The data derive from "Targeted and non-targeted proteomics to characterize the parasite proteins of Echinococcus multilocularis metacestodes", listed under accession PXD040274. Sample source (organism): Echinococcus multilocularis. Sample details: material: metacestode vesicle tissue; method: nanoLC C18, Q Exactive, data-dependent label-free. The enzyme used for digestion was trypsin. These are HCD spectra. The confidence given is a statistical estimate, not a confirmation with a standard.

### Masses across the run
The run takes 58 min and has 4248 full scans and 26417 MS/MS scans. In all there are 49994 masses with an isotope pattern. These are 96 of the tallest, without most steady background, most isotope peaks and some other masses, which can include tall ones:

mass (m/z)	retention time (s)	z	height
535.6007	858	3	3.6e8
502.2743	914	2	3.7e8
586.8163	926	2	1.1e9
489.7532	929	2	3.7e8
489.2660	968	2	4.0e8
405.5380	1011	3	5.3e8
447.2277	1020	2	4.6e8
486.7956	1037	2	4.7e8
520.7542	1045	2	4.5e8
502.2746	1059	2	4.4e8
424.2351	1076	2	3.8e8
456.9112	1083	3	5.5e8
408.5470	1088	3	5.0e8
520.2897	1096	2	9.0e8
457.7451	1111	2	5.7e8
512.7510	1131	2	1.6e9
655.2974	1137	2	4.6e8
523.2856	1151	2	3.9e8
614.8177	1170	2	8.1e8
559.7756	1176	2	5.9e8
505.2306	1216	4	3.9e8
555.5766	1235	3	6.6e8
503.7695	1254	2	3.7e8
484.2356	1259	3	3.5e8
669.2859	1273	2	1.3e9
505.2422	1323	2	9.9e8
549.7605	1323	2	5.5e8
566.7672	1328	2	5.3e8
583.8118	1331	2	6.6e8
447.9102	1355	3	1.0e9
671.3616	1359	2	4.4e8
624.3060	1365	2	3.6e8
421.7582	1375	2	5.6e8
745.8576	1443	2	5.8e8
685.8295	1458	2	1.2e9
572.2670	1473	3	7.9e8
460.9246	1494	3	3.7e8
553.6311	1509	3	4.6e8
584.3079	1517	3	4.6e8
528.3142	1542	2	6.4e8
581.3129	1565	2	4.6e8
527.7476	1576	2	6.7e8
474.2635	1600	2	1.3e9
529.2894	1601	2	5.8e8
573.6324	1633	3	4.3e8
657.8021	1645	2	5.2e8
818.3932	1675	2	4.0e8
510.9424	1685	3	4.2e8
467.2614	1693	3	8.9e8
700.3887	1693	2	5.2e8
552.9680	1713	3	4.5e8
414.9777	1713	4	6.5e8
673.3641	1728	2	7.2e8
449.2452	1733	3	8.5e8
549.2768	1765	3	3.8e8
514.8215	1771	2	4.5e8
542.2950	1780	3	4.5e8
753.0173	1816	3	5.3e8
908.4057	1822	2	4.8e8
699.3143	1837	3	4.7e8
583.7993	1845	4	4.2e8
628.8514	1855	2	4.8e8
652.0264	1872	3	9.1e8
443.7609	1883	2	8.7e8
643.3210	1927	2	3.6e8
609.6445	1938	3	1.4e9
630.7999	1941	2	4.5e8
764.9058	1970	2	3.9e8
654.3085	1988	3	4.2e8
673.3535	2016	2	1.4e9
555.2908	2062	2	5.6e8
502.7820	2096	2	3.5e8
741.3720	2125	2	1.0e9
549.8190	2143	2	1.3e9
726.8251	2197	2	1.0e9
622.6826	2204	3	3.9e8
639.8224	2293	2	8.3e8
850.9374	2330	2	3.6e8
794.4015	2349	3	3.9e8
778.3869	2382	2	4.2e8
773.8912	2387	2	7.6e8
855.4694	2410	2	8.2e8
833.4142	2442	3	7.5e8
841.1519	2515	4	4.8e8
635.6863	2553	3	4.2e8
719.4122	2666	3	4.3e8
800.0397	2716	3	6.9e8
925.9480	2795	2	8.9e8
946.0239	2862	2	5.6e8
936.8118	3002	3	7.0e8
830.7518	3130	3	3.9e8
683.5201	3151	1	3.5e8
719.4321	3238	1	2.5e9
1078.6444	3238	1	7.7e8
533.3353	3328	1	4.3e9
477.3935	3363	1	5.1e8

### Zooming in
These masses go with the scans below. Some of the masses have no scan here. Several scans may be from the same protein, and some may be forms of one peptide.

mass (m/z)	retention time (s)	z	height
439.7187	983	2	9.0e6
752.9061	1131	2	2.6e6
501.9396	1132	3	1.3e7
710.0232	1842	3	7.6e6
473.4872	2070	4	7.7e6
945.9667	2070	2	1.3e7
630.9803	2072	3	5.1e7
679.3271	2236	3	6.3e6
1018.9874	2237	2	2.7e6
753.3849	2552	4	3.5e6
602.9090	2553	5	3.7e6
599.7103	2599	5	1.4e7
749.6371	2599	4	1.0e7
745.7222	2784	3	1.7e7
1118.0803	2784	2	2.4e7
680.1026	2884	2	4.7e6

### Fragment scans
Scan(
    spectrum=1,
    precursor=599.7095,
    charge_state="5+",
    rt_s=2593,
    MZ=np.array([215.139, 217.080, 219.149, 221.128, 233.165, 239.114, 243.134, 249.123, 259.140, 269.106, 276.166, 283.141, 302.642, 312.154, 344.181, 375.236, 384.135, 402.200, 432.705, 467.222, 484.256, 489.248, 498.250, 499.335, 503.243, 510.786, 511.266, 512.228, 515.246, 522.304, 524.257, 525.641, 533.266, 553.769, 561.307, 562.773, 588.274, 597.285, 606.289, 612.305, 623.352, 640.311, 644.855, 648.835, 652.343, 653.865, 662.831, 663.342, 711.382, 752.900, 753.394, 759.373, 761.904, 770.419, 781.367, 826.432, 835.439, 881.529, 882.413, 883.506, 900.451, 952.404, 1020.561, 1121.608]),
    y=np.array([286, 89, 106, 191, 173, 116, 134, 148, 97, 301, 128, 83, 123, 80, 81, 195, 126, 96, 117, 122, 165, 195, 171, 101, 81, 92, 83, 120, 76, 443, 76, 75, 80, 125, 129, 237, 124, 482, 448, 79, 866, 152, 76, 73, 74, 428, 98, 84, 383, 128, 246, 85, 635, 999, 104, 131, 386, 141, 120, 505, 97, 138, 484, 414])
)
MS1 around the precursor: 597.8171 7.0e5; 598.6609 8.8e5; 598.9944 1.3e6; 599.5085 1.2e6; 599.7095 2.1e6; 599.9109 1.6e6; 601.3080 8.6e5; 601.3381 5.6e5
Peptide: HMDKPTATLESLFTDGKTHLFTFVTR selected as M+1
Estimated confidence: 99%
Other candidates: none found
Protein: Calnexin (EmuJ_000875100, A0A068YFY2)
Assigned peaks: 215.139 -> internal TL | 217.080 -> internal ES | 221.128 -> internal FT-28 | 239.114 -> internal TH | 243.134 -> internal LE | 249.123 -> internal FT | 259.140 -> y2-17 | 269.106 -> b2 | 276.166 -> y2 | 344.181 -> internal TLE | 375.236 -> y3 | 384.135 -> b3 | 402.200 -> internal TDGK | 432.705 -> b8-18^2+ | 489.248 -> b9-18^2+ | 498.250 -> b9^2+ | 510.786 -> y8^2+ | 512.228 -> b4 | 522.304 -> y4 | 553.769 -> b10-18^2+ | 561.307 -> y9^2+ | 562.773 -> b10^2+ | 597.285 -> b11-18^2+ | 606.289 -> b11^2+ | 623.352 -> y5 | 644.855 -> y11-18^2+ | 653.865 -> y11^2+ | 662.831 -> b12^2+ | 711.382 -> y12^2+ | 752.900 -> y13-18^2+ | 753.394 -> y6-17 | 761.904 -> y13^2+ | 770.419 -> y6 | 781.367 -> b7 | 826.432 -> y14-18^2+ | 835.439 -> y14^2+ | 882.413 -> b8 | 883.506 -> y7 | 1020.561 -> y8 | 1121.608 -> y9

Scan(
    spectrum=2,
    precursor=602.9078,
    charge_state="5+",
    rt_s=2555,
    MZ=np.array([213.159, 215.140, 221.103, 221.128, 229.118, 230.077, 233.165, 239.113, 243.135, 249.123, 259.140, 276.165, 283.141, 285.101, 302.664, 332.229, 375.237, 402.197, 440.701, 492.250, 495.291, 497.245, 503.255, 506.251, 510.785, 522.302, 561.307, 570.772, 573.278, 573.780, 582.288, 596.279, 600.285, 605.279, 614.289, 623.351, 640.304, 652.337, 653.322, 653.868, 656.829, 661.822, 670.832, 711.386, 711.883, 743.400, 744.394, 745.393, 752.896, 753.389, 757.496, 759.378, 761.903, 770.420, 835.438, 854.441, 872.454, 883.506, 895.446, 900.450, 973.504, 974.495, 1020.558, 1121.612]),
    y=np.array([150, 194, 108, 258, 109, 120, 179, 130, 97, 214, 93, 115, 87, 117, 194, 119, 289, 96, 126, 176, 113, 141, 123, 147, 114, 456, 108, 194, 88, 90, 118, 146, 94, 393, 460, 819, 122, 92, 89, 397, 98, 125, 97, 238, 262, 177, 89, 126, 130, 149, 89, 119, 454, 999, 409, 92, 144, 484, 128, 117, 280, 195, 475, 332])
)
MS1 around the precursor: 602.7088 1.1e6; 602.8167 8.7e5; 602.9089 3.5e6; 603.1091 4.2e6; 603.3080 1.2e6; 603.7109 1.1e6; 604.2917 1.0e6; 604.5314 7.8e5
Peptide: HM[+15.9949]DKPTATLESLFTDGKTHLFTFVTR selected as M+1
Estimated confidence: 99%
Other candidates: none found
Protein: Calnexin (EmuJ_000875100, A0A068YFY2)
Assigned peaks: 215.140 -> internal TL | 221.103 -> b2-64 | 221.128 -> internal FT-28 | 239.113 -> internal TH | 243.135 -> internal LE | 249.123 -> internal FT | 259.140 -> y2-17 | 276.165 -> y2 | 285.101 -> b2 | 375.237 -> y3 | 402.197 -> internal TDGK | 440.701 -> b8-18^2+ | 497.245 -> b9-18^2+ | 506.251 -> b9^2+ | 510.785 -> y8^2+ | 522.302 -> y4 | 561.307 -> y9^2+ | 570.772 -> b10^2+ | 605.279 -> b11-18^2+ | 614.289 -> b11^2+ | 623.351 -> y5 | 653.868 -> y11^2+ | 661.822 -> b12-18^2+ | 670.832 -> b12^2+ | 711.386 -> y12^2+ | 711.883 -> y12^2+ M+1 | 752.896 -> y13-18^2+ | 753.389 -> y6-17 | 761.903 -> y13^2+ | 770.420 -> y6 | 835.438 -> y14^2+ | 883.506 -> y7 | 1020.558 -> y8 | 1121.612 -> y9

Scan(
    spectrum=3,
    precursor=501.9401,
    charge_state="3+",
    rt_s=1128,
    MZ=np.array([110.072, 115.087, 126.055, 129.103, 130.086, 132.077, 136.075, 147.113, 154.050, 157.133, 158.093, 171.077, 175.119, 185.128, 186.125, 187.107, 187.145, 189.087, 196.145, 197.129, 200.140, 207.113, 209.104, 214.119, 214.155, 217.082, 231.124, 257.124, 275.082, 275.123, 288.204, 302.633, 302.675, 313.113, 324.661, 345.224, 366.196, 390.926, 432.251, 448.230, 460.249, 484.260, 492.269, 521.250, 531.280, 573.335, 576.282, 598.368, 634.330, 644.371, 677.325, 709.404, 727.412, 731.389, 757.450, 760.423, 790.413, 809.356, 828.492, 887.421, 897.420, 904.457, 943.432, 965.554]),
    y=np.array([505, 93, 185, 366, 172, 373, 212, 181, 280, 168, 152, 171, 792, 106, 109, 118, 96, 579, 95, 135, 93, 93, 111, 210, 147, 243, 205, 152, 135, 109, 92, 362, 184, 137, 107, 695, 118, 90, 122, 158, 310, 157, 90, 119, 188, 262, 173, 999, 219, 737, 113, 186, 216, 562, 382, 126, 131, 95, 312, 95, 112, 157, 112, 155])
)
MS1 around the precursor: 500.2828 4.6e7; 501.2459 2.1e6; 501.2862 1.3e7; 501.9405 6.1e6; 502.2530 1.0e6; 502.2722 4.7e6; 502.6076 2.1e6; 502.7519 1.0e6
Peptide: SEGKHHAIAIDLGR
Estimated confidence: 99%
Other candidates: none found
Protein: Calnexin (EmuJ_000875100, A0A068YFY2)
Assigned peaks: 110.072 -> Imm-H | 158.093 -> y1-17 | 175.119 -> y1 | 189.087 -> a2 | 217.082 -> b2 | 345.224 -> y3 | 460.249 -> y4 | 521.250 -> b5-18 | 573.335 -> y5 | 644.371 -> y6 | 757.450 -> y7 | 828.492 -> y8 | 965.554 -> y9

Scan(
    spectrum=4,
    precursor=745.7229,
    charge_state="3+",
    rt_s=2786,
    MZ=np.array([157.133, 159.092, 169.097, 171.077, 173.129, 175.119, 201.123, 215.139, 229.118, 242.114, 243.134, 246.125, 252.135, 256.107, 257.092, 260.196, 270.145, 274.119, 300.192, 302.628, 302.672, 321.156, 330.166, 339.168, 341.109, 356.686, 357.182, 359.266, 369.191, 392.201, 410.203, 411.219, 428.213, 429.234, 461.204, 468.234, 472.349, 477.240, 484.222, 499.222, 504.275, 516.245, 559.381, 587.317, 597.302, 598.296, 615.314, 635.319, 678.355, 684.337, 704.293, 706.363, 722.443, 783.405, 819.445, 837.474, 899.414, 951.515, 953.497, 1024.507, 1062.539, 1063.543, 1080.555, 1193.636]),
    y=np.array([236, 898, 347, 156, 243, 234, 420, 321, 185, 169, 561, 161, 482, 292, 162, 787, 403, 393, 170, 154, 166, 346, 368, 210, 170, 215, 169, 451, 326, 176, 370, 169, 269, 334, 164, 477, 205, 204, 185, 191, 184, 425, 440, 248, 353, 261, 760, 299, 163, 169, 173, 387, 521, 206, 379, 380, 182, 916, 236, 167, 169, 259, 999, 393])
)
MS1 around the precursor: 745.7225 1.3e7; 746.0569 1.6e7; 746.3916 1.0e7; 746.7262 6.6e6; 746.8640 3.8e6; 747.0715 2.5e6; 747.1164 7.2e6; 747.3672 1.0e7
Peptide: WSIEVPATSAIENDYSLVLK
Estimated confidence: 99%
Other candidates: none found
Protein: Calnexin (EmuJ_000875100, A0A068YFY2)
Assigned peaks: 159.092 -> Imm-W | 169.097 -> internal PA | 173.129 -> internal SI-28 | 201.123 -> internal SI | 215.139 -> internal IE-28 | 229.118 -> internal EV | 243.134 -> internal IE | 246.125 -> a2 | 252.135 -> internal PAT-18 | 256.107 -> b2-18 | 260.196 -> y2 | 270.145 -> internal PAT | 274.119 -> b2 | 300.192 -> internal SLV | 330.166 -> internal SIE | 359.266 -> y3 | 369.191 -> b3-18 | 428.213 -> internal AIEN | 429.234 -> internal SIEV | 472.349 -> y4 | 516.245 -> b4 | 559.381 -> y5 | 587.317 -> a5 | 597.302 -> b5-18 | 615.314 -> b5 | 722.443 -> y6 | 783.405 -> b7 | 837.474 -> y7 | 951.515 -> y8 | 1024.507 -> b10-18 | 1062.539 -> y9-18 | 1080.555 -> y9 | 1193.636 -> y10

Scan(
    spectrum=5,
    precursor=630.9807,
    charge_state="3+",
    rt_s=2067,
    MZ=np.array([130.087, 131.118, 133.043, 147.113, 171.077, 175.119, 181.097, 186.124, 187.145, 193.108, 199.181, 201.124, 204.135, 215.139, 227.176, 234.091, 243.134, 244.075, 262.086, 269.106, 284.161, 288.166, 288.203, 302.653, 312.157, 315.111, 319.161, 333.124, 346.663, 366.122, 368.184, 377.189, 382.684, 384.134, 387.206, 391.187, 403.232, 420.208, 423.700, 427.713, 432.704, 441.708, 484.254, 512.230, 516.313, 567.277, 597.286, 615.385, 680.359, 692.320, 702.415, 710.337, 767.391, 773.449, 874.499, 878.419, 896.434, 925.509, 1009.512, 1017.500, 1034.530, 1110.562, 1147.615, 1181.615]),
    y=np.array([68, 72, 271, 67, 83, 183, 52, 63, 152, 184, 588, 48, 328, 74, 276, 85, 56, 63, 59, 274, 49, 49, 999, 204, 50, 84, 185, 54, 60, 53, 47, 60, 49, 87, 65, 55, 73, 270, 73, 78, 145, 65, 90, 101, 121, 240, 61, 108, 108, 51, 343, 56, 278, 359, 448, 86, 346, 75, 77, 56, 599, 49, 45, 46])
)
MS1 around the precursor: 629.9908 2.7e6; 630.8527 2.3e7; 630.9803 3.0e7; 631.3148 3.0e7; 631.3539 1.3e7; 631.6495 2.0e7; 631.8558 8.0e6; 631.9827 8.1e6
Peptide: HMDKPTATLESLFTDGK
Estimated confidence: 99%
Other candidates: none found
Protein: Calnexin (EmuJ_000875100, A0A068YFY2)
Assigned peaks: 130.087 -> y1-17 | 147.113 -> y1 | 186.124 -> y2-18 | 204.135 -> y2 | 269.106 -> b2 | 319.161 -> y3 | 346.663 -> b6-18^2+ | 366.122 -> b3-18 | 384.134 -> b3 | 391.187 -> b7^2+ | 420.208 -> y4 | 432.704 -> b8-18^2+ | 441.708 -> b8^2+ | 512.230 -> b4 | 567.277 -> y5 | 597.286 -> b11-18^2+ | 680.359 -> y6 | 692.320 -> b6-18 | 710.337 -> b6 | 767.391 -> y7 | 878.419 -> y8-18 | 896.434 -> y8 | 1009.512 -> y9 | 1110.562 -> y10 | 1181.615 -> y11
Likely interfering peptide: ILC[+57.0215]TASVLDIR (2+, m/z 630.85): 175.119 -> y1 | 227.176 -> b2 | 288.203 -> y2 | 387.206 -> b3 | 403.232 -> y3 | 516.313 -> y4 | 615.385 -> y5 | 702.415 -> y6 | 773.449 -> y7 | 874.499 -> y8 | 1034.530 -> y9 | 1147.615 -> y10

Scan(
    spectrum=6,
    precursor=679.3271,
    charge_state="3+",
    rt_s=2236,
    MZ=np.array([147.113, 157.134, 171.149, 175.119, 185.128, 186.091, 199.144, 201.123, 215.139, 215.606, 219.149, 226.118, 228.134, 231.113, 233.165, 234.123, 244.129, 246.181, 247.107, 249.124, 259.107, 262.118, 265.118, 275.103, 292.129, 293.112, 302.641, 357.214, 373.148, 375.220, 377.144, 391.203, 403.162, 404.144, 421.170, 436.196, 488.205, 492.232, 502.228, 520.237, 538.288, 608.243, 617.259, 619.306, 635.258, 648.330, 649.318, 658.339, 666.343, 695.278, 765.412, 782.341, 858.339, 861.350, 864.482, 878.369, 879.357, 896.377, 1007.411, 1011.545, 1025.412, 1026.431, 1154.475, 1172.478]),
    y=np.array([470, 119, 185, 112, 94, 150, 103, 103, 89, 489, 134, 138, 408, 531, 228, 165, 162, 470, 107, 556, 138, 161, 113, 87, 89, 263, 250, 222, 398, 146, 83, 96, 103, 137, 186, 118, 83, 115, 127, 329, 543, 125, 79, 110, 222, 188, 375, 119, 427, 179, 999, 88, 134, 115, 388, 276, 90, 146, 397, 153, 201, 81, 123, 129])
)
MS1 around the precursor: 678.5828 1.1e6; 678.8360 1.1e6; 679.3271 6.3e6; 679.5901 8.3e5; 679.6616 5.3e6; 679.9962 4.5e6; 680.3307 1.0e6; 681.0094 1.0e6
Peptide: EFNFDKDEFVVQYEVK
Estimated confidence: 99%
Other candidates: none found
Protein: Calnexin (EmuJ_000875100, A0A068YFY2)
Assigned peaks: 147.113 -> y1 | 171.149 -> internal VV-28 | 199.144 -> internal VV | 228.134 -> internal VQ | 234.123 -> internal FN-28 | 244.129 -> internal DK | 246.181 -> y2 | 249.124 -> a2 | 259.107 -> b2-18 | 262.118 -> internal FN | 265.118 -> internal YE-28 | 275.103 -> internal YE-18 | 292.129 -> internal QY | 293.112 -> internal YE | 357.214 -> y3-18 | 373.148 -> b3-18 | 375.220 -> y3 | 377.144 -> internal NFD | 403.162 -> internal QYE-18 | 421.170 -> internal QYE | 520.237 -> internal KDEF | 538.288 -> y4 | 619.306 -> y10-18^2+ | 648.330 -> y5-18 | 649.318 -> y5-17 | 666.343 -> y5 | 765.412 -> y6 | 864.482 -> y7 | 878.369 -> b7-18 | 879.357 -> b7-17 | 896.377 -> b7 | 1007.411 -> b8-18 | 1011.545 -> y8 | 1025.412 -> b8 | 1154.475 -> b9-18 | 1172.478 -> b9

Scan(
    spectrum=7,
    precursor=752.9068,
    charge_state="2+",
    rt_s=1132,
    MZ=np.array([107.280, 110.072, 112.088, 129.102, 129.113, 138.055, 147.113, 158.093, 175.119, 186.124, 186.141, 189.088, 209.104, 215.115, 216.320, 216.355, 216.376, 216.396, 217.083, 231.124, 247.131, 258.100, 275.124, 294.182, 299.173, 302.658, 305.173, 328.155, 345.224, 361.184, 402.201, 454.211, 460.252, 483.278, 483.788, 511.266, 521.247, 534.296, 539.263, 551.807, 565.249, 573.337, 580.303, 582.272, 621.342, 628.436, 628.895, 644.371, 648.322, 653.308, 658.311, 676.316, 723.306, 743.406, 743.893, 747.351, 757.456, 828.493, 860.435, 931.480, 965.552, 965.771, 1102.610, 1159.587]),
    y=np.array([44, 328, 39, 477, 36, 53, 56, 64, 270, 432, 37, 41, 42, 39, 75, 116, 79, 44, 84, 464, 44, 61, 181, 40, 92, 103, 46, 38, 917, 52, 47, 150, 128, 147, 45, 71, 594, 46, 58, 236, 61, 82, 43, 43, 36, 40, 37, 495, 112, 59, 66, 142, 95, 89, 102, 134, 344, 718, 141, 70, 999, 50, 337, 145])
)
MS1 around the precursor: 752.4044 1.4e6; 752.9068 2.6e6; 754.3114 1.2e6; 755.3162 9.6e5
Peptide: SEGKHHAIAIDLGR selected as M+1
Estimated confidence: 99%
Other candidates: none found
Protein: Calnexin (EmuJ_000875100, A0A068YFY2)
Assigned peaks: 110.072 -> Imm-H | 112.088 -> Imm-R-17 | 129.113 -> Imm-R | 158.093 -> y1-17 | 175.119 -> y1 | 186.124 -> internal GK | 189.088 -> a2 | 209.104 -> internal HA | 215.115 -> y2-17 | 217.083 -> b2 | 247.131 -> internal HH-28 | 275.124 -> internal HH | 345.224 -> y3 | 402.201 -> b4 | 460.252 -> y4 | 483.278 -> y9^2+ | 521.247 -> b5-18 | 539.263 -> b5 | 551.807 -> y10^2+ | 573.337 -> y5 | 580.303 -> b11^2+ | 644.371 -> y6 | 648.322 -> a6 | 658.311 -> b6-18 | 676.316 -> b6 | 743.406 -> parent-18^2+ | 743.893 -> parent-17^2+ | 747.351 -> b7 | 757.456 -> y7 | 828.493 -> y8 | 860.435 -> b8 | 931.480 -> b9 | 965.552 -> y9 | 1102.610 -> y10 | 1159.587 -> b11

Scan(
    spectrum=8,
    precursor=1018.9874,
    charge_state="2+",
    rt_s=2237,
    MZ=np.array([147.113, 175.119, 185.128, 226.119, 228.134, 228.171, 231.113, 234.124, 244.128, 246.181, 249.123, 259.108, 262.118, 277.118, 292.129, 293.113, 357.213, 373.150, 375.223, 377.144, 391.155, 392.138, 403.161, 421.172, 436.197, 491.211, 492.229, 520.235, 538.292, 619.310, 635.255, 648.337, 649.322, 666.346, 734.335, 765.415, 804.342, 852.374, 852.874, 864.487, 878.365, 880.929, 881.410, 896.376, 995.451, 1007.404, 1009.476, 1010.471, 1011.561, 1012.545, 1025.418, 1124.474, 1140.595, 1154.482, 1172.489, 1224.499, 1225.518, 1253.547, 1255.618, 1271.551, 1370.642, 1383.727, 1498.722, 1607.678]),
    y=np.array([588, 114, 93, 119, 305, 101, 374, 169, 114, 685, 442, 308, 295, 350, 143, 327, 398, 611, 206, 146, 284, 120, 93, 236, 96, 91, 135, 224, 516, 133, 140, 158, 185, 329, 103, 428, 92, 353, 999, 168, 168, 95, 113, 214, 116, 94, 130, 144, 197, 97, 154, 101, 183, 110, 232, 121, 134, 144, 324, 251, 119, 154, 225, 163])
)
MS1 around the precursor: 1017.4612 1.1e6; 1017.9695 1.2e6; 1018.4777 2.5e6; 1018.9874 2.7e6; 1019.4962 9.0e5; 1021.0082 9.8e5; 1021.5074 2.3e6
Peptide: EFNFDKDEFVVQYEVK selected as M+1
Estimated confidence: 99%
Other candidates: none found
Protein: Calnexin (EmuJ_000875100, A0A068YFY2)
Assigned peaks: 147.113 -> y1 | 228.134 -> internal VQ | 228.171 -> y2-18 | 234.124 -> internal FN-28 | 244.128 -> internal DK | 246.181 -> y2 | 249.123 -> a2 | 259.108 -> b2-18 | 262.118 -> internal FN | 277.118 -> b2 | 292.129 -> internal QY | 293.113 -> internal YE | 357.213 -> y3-18 | 373.150 -> b3-18 | 375.223 -> y3 | 377.144 -> internal NFD | 391.155 -> b3 | 403.161 -> internal QYE-18 | 421.172 -> internal QYE | 491.211 -> internal DEFV | 538.292 -> y4 | 619.310 -> y10-18^2+ | 635.255 -> b5-18 | 648.337 -> y5-18 | 649.322 -> y5-17 | 666.346 -> y5 | 765.415 -> y6 | 864.487 -> y7 | 878.365 -> b7-18 | 896.376 -> b7 | 1007.404 -> b8-18 | 1009.476 -> parent-18^2+ | 1011.561 -> y8 | 1025.418 -> b8 | 1140.595 -> y9 | 1154.482 -> b9-18 | 1172.489 -> b9 | 1253.547 -> b10-18 | 1255.618 -> y10 | 1271.551 -> b10 | 1370.642 -> b11 | 1383.727 -> y11 | 1498.722 -> y12

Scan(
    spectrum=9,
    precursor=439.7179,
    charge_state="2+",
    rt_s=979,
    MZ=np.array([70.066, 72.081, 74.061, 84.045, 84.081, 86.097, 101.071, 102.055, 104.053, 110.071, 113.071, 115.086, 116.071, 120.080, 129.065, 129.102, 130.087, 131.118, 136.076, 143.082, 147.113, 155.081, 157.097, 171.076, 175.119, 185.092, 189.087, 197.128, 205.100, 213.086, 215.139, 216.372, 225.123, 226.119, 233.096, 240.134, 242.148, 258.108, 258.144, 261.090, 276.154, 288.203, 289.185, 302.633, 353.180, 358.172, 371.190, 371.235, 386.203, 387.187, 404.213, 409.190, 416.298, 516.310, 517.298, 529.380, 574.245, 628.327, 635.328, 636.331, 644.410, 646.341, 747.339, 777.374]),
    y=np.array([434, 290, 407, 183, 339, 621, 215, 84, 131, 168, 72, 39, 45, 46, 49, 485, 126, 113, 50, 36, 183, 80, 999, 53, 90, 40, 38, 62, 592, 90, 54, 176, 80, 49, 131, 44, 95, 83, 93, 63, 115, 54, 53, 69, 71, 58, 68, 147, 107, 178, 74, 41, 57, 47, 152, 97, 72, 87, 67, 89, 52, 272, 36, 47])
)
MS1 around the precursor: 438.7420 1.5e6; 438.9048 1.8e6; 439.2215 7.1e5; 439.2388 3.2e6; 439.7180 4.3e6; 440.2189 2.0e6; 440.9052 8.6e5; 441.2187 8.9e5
Peptide: TMEIQEK
Estimated confidence: 99%
Other candidates: none found
Protein: Calnexin (EmuJ_000875100, A0A068YFY2)
Assigned peaks: 74.061 -> a1 | 84.045 -> Imm-E-18 | 84.081 -> Imm-K-17 | 86.097 -> Imm-L/I | 101.071 -> Imm-Q | 102.055 -> Imm-E | 104.053 -> Imm-M | 129.102 -> y1-18 | 130.087 -> y1-17 | 147.113 -> y1 | 205.100 -> a2 | 233.096 -> b2 | 258.144 -> y2-18 | 276.154 -> y2 | 353.180 -> internal EIQ-18 | 371.190 -> internal EIQ | 386.203 -> y3-18 | 387.187 -> y3-17 | 404.213 -> y3 | 517.298 -> y4 | 628.327 -> y5-18 | 646.341 -> y5 | 777.374 -> y6

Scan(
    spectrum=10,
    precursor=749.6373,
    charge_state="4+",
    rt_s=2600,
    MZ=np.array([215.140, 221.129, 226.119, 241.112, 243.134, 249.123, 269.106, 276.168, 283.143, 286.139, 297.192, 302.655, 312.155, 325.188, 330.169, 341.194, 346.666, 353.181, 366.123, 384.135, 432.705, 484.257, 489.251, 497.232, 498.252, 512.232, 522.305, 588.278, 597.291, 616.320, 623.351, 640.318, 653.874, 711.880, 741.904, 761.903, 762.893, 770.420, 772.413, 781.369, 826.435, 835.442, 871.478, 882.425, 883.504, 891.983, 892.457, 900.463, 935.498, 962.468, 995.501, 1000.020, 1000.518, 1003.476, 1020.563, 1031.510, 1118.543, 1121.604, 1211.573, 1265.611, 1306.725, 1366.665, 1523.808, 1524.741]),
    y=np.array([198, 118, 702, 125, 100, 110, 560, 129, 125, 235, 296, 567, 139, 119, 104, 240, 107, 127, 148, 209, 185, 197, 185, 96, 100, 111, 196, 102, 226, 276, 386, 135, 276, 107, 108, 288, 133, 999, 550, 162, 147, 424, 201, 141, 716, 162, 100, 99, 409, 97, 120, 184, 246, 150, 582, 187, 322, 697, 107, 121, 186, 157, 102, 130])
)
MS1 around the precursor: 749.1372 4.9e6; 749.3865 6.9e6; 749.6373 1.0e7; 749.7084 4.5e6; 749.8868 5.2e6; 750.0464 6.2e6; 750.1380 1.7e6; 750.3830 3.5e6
Peptide: HMDKPTATLESLFTDGKTHLFTFVTR selected as M+2
Estimated confidence: 99%
Other candidates: none found
Protein: Calnexin (EmuJ_000875100, A0A068YFY2)
Assigned peaks: 215.140 -> internal TL | 221.129 -> internal FT-28 | 241.112 -> a2 | 243.134 -> internal LE | 249.123 -> internal FT | 269.106 -> b2 | 276.168 -> y2 | 312.155 -> internal LES-18 | 330.169 -> internal LES | 346.666 -> b6-18^2+ | 366.123 -> b3-18 | 384.135 -> b3 | 432.705 -> b8-18^2+ | 489.251 -> b9-18^2+ | 498.252 -> b9^2+ | 512.232 -> b4 | 522.305 -> y4 | 597.291 -> b11-18^2+ | 623.351 -> y5 | 653.874 -> y11^2+ | 761.903 -> y13^2+ | 770.420 -> y6 | 781.369 -> b7 | 826.435 -> y14-18^2+ | 835.442 -> y14^2+ | 882.425 -> b8 | 883.504 -> y7 | 891.983 -> y15^2+ | 935.498 -> y16^2+ | 995.501 -> b9 | 1000.020 -> y17^2+ | 1000.518 -> y17^2+ M+1 | 1020.563 -> y8 | 1121.604 -> y9 | 1211.573 -> b11 | 1306.725 -> y11

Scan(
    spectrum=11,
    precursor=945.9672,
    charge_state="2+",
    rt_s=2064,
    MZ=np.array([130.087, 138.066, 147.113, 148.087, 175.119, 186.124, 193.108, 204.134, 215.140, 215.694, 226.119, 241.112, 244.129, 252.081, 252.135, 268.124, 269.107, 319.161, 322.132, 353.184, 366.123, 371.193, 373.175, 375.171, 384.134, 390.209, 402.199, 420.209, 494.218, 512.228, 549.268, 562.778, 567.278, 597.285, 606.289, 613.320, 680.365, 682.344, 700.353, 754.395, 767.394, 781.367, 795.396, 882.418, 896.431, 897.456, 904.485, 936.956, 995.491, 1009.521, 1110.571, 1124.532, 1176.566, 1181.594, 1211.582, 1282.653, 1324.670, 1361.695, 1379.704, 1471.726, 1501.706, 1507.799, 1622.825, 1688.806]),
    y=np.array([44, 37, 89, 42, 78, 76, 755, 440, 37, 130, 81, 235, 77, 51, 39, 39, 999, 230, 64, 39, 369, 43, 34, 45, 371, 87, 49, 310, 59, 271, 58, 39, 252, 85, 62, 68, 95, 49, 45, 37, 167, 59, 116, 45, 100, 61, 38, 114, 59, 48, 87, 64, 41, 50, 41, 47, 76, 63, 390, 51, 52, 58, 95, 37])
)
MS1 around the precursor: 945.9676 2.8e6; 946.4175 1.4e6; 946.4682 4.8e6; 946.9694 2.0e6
Same neutral mass as scan 5, at another charge and at about the same time. Shared peaks include scan 5's y4, y5, y6, y7, y8, y9, y10 and y11.
Peptide: HMDKPTATLESLFTDGK
Estimated confidence: 99%
Other candidates: none found
Protein: Calnexin (EmuJ_000875100, A0A068YFY2)
Assigned peaks: 130.087 -> y1-17 | 147.113 -> y1 | 186.124 -> y2-18 | 204.134 -> y2 | 215.140 -> internal TL | 241.112 -> a2 | 244.129 -> internal DK | 269.107 -> b2 | 319.161 -> y3 | 366.123 -> b3-18 | 371.193 -> internal PTAT | 375.171 -> internal MDK | 384.134 -> b3 | 402.199 -> y4-18 | 420.209 -> y4 | 494.218 -> b4-18 | 512.228 -> b4 | 549.268 -> y5-18 | 562.778 -> b10^2+ | 567.278 -> y5 | 597.285 -> b11-18^2+ | 606.289 -> b11^2+ | 613.320 -> internal PTATLE | 680.365 -> y6 | 754.395 -> y14^2+ | 767.394 -> y7 | 781.367 -> b7 | 882.418 -> b8 | 896.431 -> y8 | 936.956 -> parent-18^2+ | 995.491 -> b9 | 1009.521 -> y9 | 1110.571 -> y10 | 1124.532 -> b10 | 1181.594 -> y11 | 1211.582 -> b11 | 1282.653 -> y12 | 1324.670 -> b12 | 1361.695 -> y13-18 | 1379.704 -> y13 | 1471.726 -> b13 | 1507.799 -> y14 | 1622.825 -> y15

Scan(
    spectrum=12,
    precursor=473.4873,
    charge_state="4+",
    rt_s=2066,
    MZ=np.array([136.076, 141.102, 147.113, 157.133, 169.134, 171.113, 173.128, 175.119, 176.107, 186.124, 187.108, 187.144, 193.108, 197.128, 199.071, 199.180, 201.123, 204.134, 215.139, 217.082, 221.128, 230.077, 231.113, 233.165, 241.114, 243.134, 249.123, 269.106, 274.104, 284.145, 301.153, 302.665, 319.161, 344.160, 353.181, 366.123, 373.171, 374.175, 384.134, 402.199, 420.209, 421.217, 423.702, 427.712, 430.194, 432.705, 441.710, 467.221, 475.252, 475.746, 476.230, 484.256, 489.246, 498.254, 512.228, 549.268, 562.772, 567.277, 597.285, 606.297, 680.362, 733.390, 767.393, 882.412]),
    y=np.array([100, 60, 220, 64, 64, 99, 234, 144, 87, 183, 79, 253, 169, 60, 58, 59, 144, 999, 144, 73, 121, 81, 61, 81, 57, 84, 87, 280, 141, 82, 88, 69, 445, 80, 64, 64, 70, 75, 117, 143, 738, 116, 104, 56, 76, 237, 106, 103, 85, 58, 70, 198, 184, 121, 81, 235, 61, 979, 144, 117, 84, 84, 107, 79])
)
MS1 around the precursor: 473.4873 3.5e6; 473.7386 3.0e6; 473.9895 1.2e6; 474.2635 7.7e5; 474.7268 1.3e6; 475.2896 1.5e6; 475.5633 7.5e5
Same neutral mass as scan 5, at another charge and at about the same time. Recurring here: that scan's b8^2+, y1, y2, y3, y4, y5, y6 and y7.
Peptide: HMDKPTATLESLFTDGK
Estimated confidence: 99%
Other candidates: none found
Protein: Calnexin (EmuJ_000875100, A0A068YFY2)
Assigned peaks: 147.113 -> y1 | 173.128 -> internal SL-28 | 186.124 -> y2-18 | 187.108 -> y2-17 | 187.144 -> internal TL-28 | 197.128 -> internal TL-18 | 199.071 -> internal ES-18 | 201.123 -> internal SL | 204.134 -> y2 | 215.139 -> internal TL | 217.082 -> internal ES | 221.128 -> internal FT-28 | 231.113 -> internal FT-18 | 241.114 -> a2 | 243.134 -> internal LE | 249.123 -> internal FT | 269.106 -> b2 | 274.104 -> internal TDG | 284.145 -> y5^2+ | 301.153 -> y3-18 | 319.161 -> y3 | 366.123 -> b3-18 | 384.134 -> b3 | 402.199 -> y4-18 | 420.209 -> y4 | 432.705 -> b8-18^2+ | 441.710 -> b8^2+ | 489.246 -> b9-18^2+ | 498.254 -> b9^2+ | 512.228 -> b4 | 549.268 -> y5-18 | 562.772 -> b10^2+ | 567.277 -> y5 | 597.285 -> b11-18^2+ | 680.362 -> y6 | 767.393 -> y7 | 882.412 -> b8

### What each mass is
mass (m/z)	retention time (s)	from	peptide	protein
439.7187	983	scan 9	TMEIQEK	Calnexin (A0A068YFY2)
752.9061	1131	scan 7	SEGKHHAIAIDLGR selected as M+1	Calnexin (A0A068YFY2)
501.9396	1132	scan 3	SEGKHHAIAIDLGR	Calnexin (A0A068YFY2)
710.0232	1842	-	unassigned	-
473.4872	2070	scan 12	HMDKPTATLESLFTDGK	Calnexin (A0A068YFY2)
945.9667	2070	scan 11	HMDKPTATLESLFTDGK	Calnexin (A0A068YFY2)
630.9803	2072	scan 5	HMDKPTATLESLFTDGK	Calnexin (A0A068YFY2)
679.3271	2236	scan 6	EFNFDKDEFVVQYEVK	Calnexin (A0A068YFY2)
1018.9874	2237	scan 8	EFNFDKDEFVVQYEVK selected as M+1	Calnexin (A0A068YFY2)
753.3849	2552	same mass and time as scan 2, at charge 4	HM[+15.9949]DKPTATLESLFTDGKTHLFTFVTR selected as M+1	Calnexin (A0A068YFY2)
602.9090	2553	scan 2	HM[+15.9949]DKPTATLESLFTDGKTHLFTFVTR selected as M+1	Calnexin (A0A068YFY2)
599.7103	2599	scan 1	HMDKPTATLESLFTDGKTHLFTFVTR selected as M+1	Calnexin (A0A068YFY2)
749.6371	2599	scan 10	HMDKPTATLESLFTDGKTHLFTFVTR selected as M+2	Calnexin (A0A068YFY2)
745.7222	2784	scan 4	WSIEVPATSAIENDYSLVLK	Calnexin (A0A068YFY2)
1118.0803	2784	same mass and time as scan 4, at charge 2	WSIEVPATSAIENDYSLVLK	Calnexin (A0A068YFY2)
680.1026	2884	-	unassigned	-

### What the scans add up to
- Scans 1, 2, 3, 4, 5, 6, 7, 8, 9, 10, 11 and 12: 6 peptides of Calnexin (EmuJ_000875100, A0A068YFY2). These scans cover residues 94-143 and 201-233 of its 571 residues.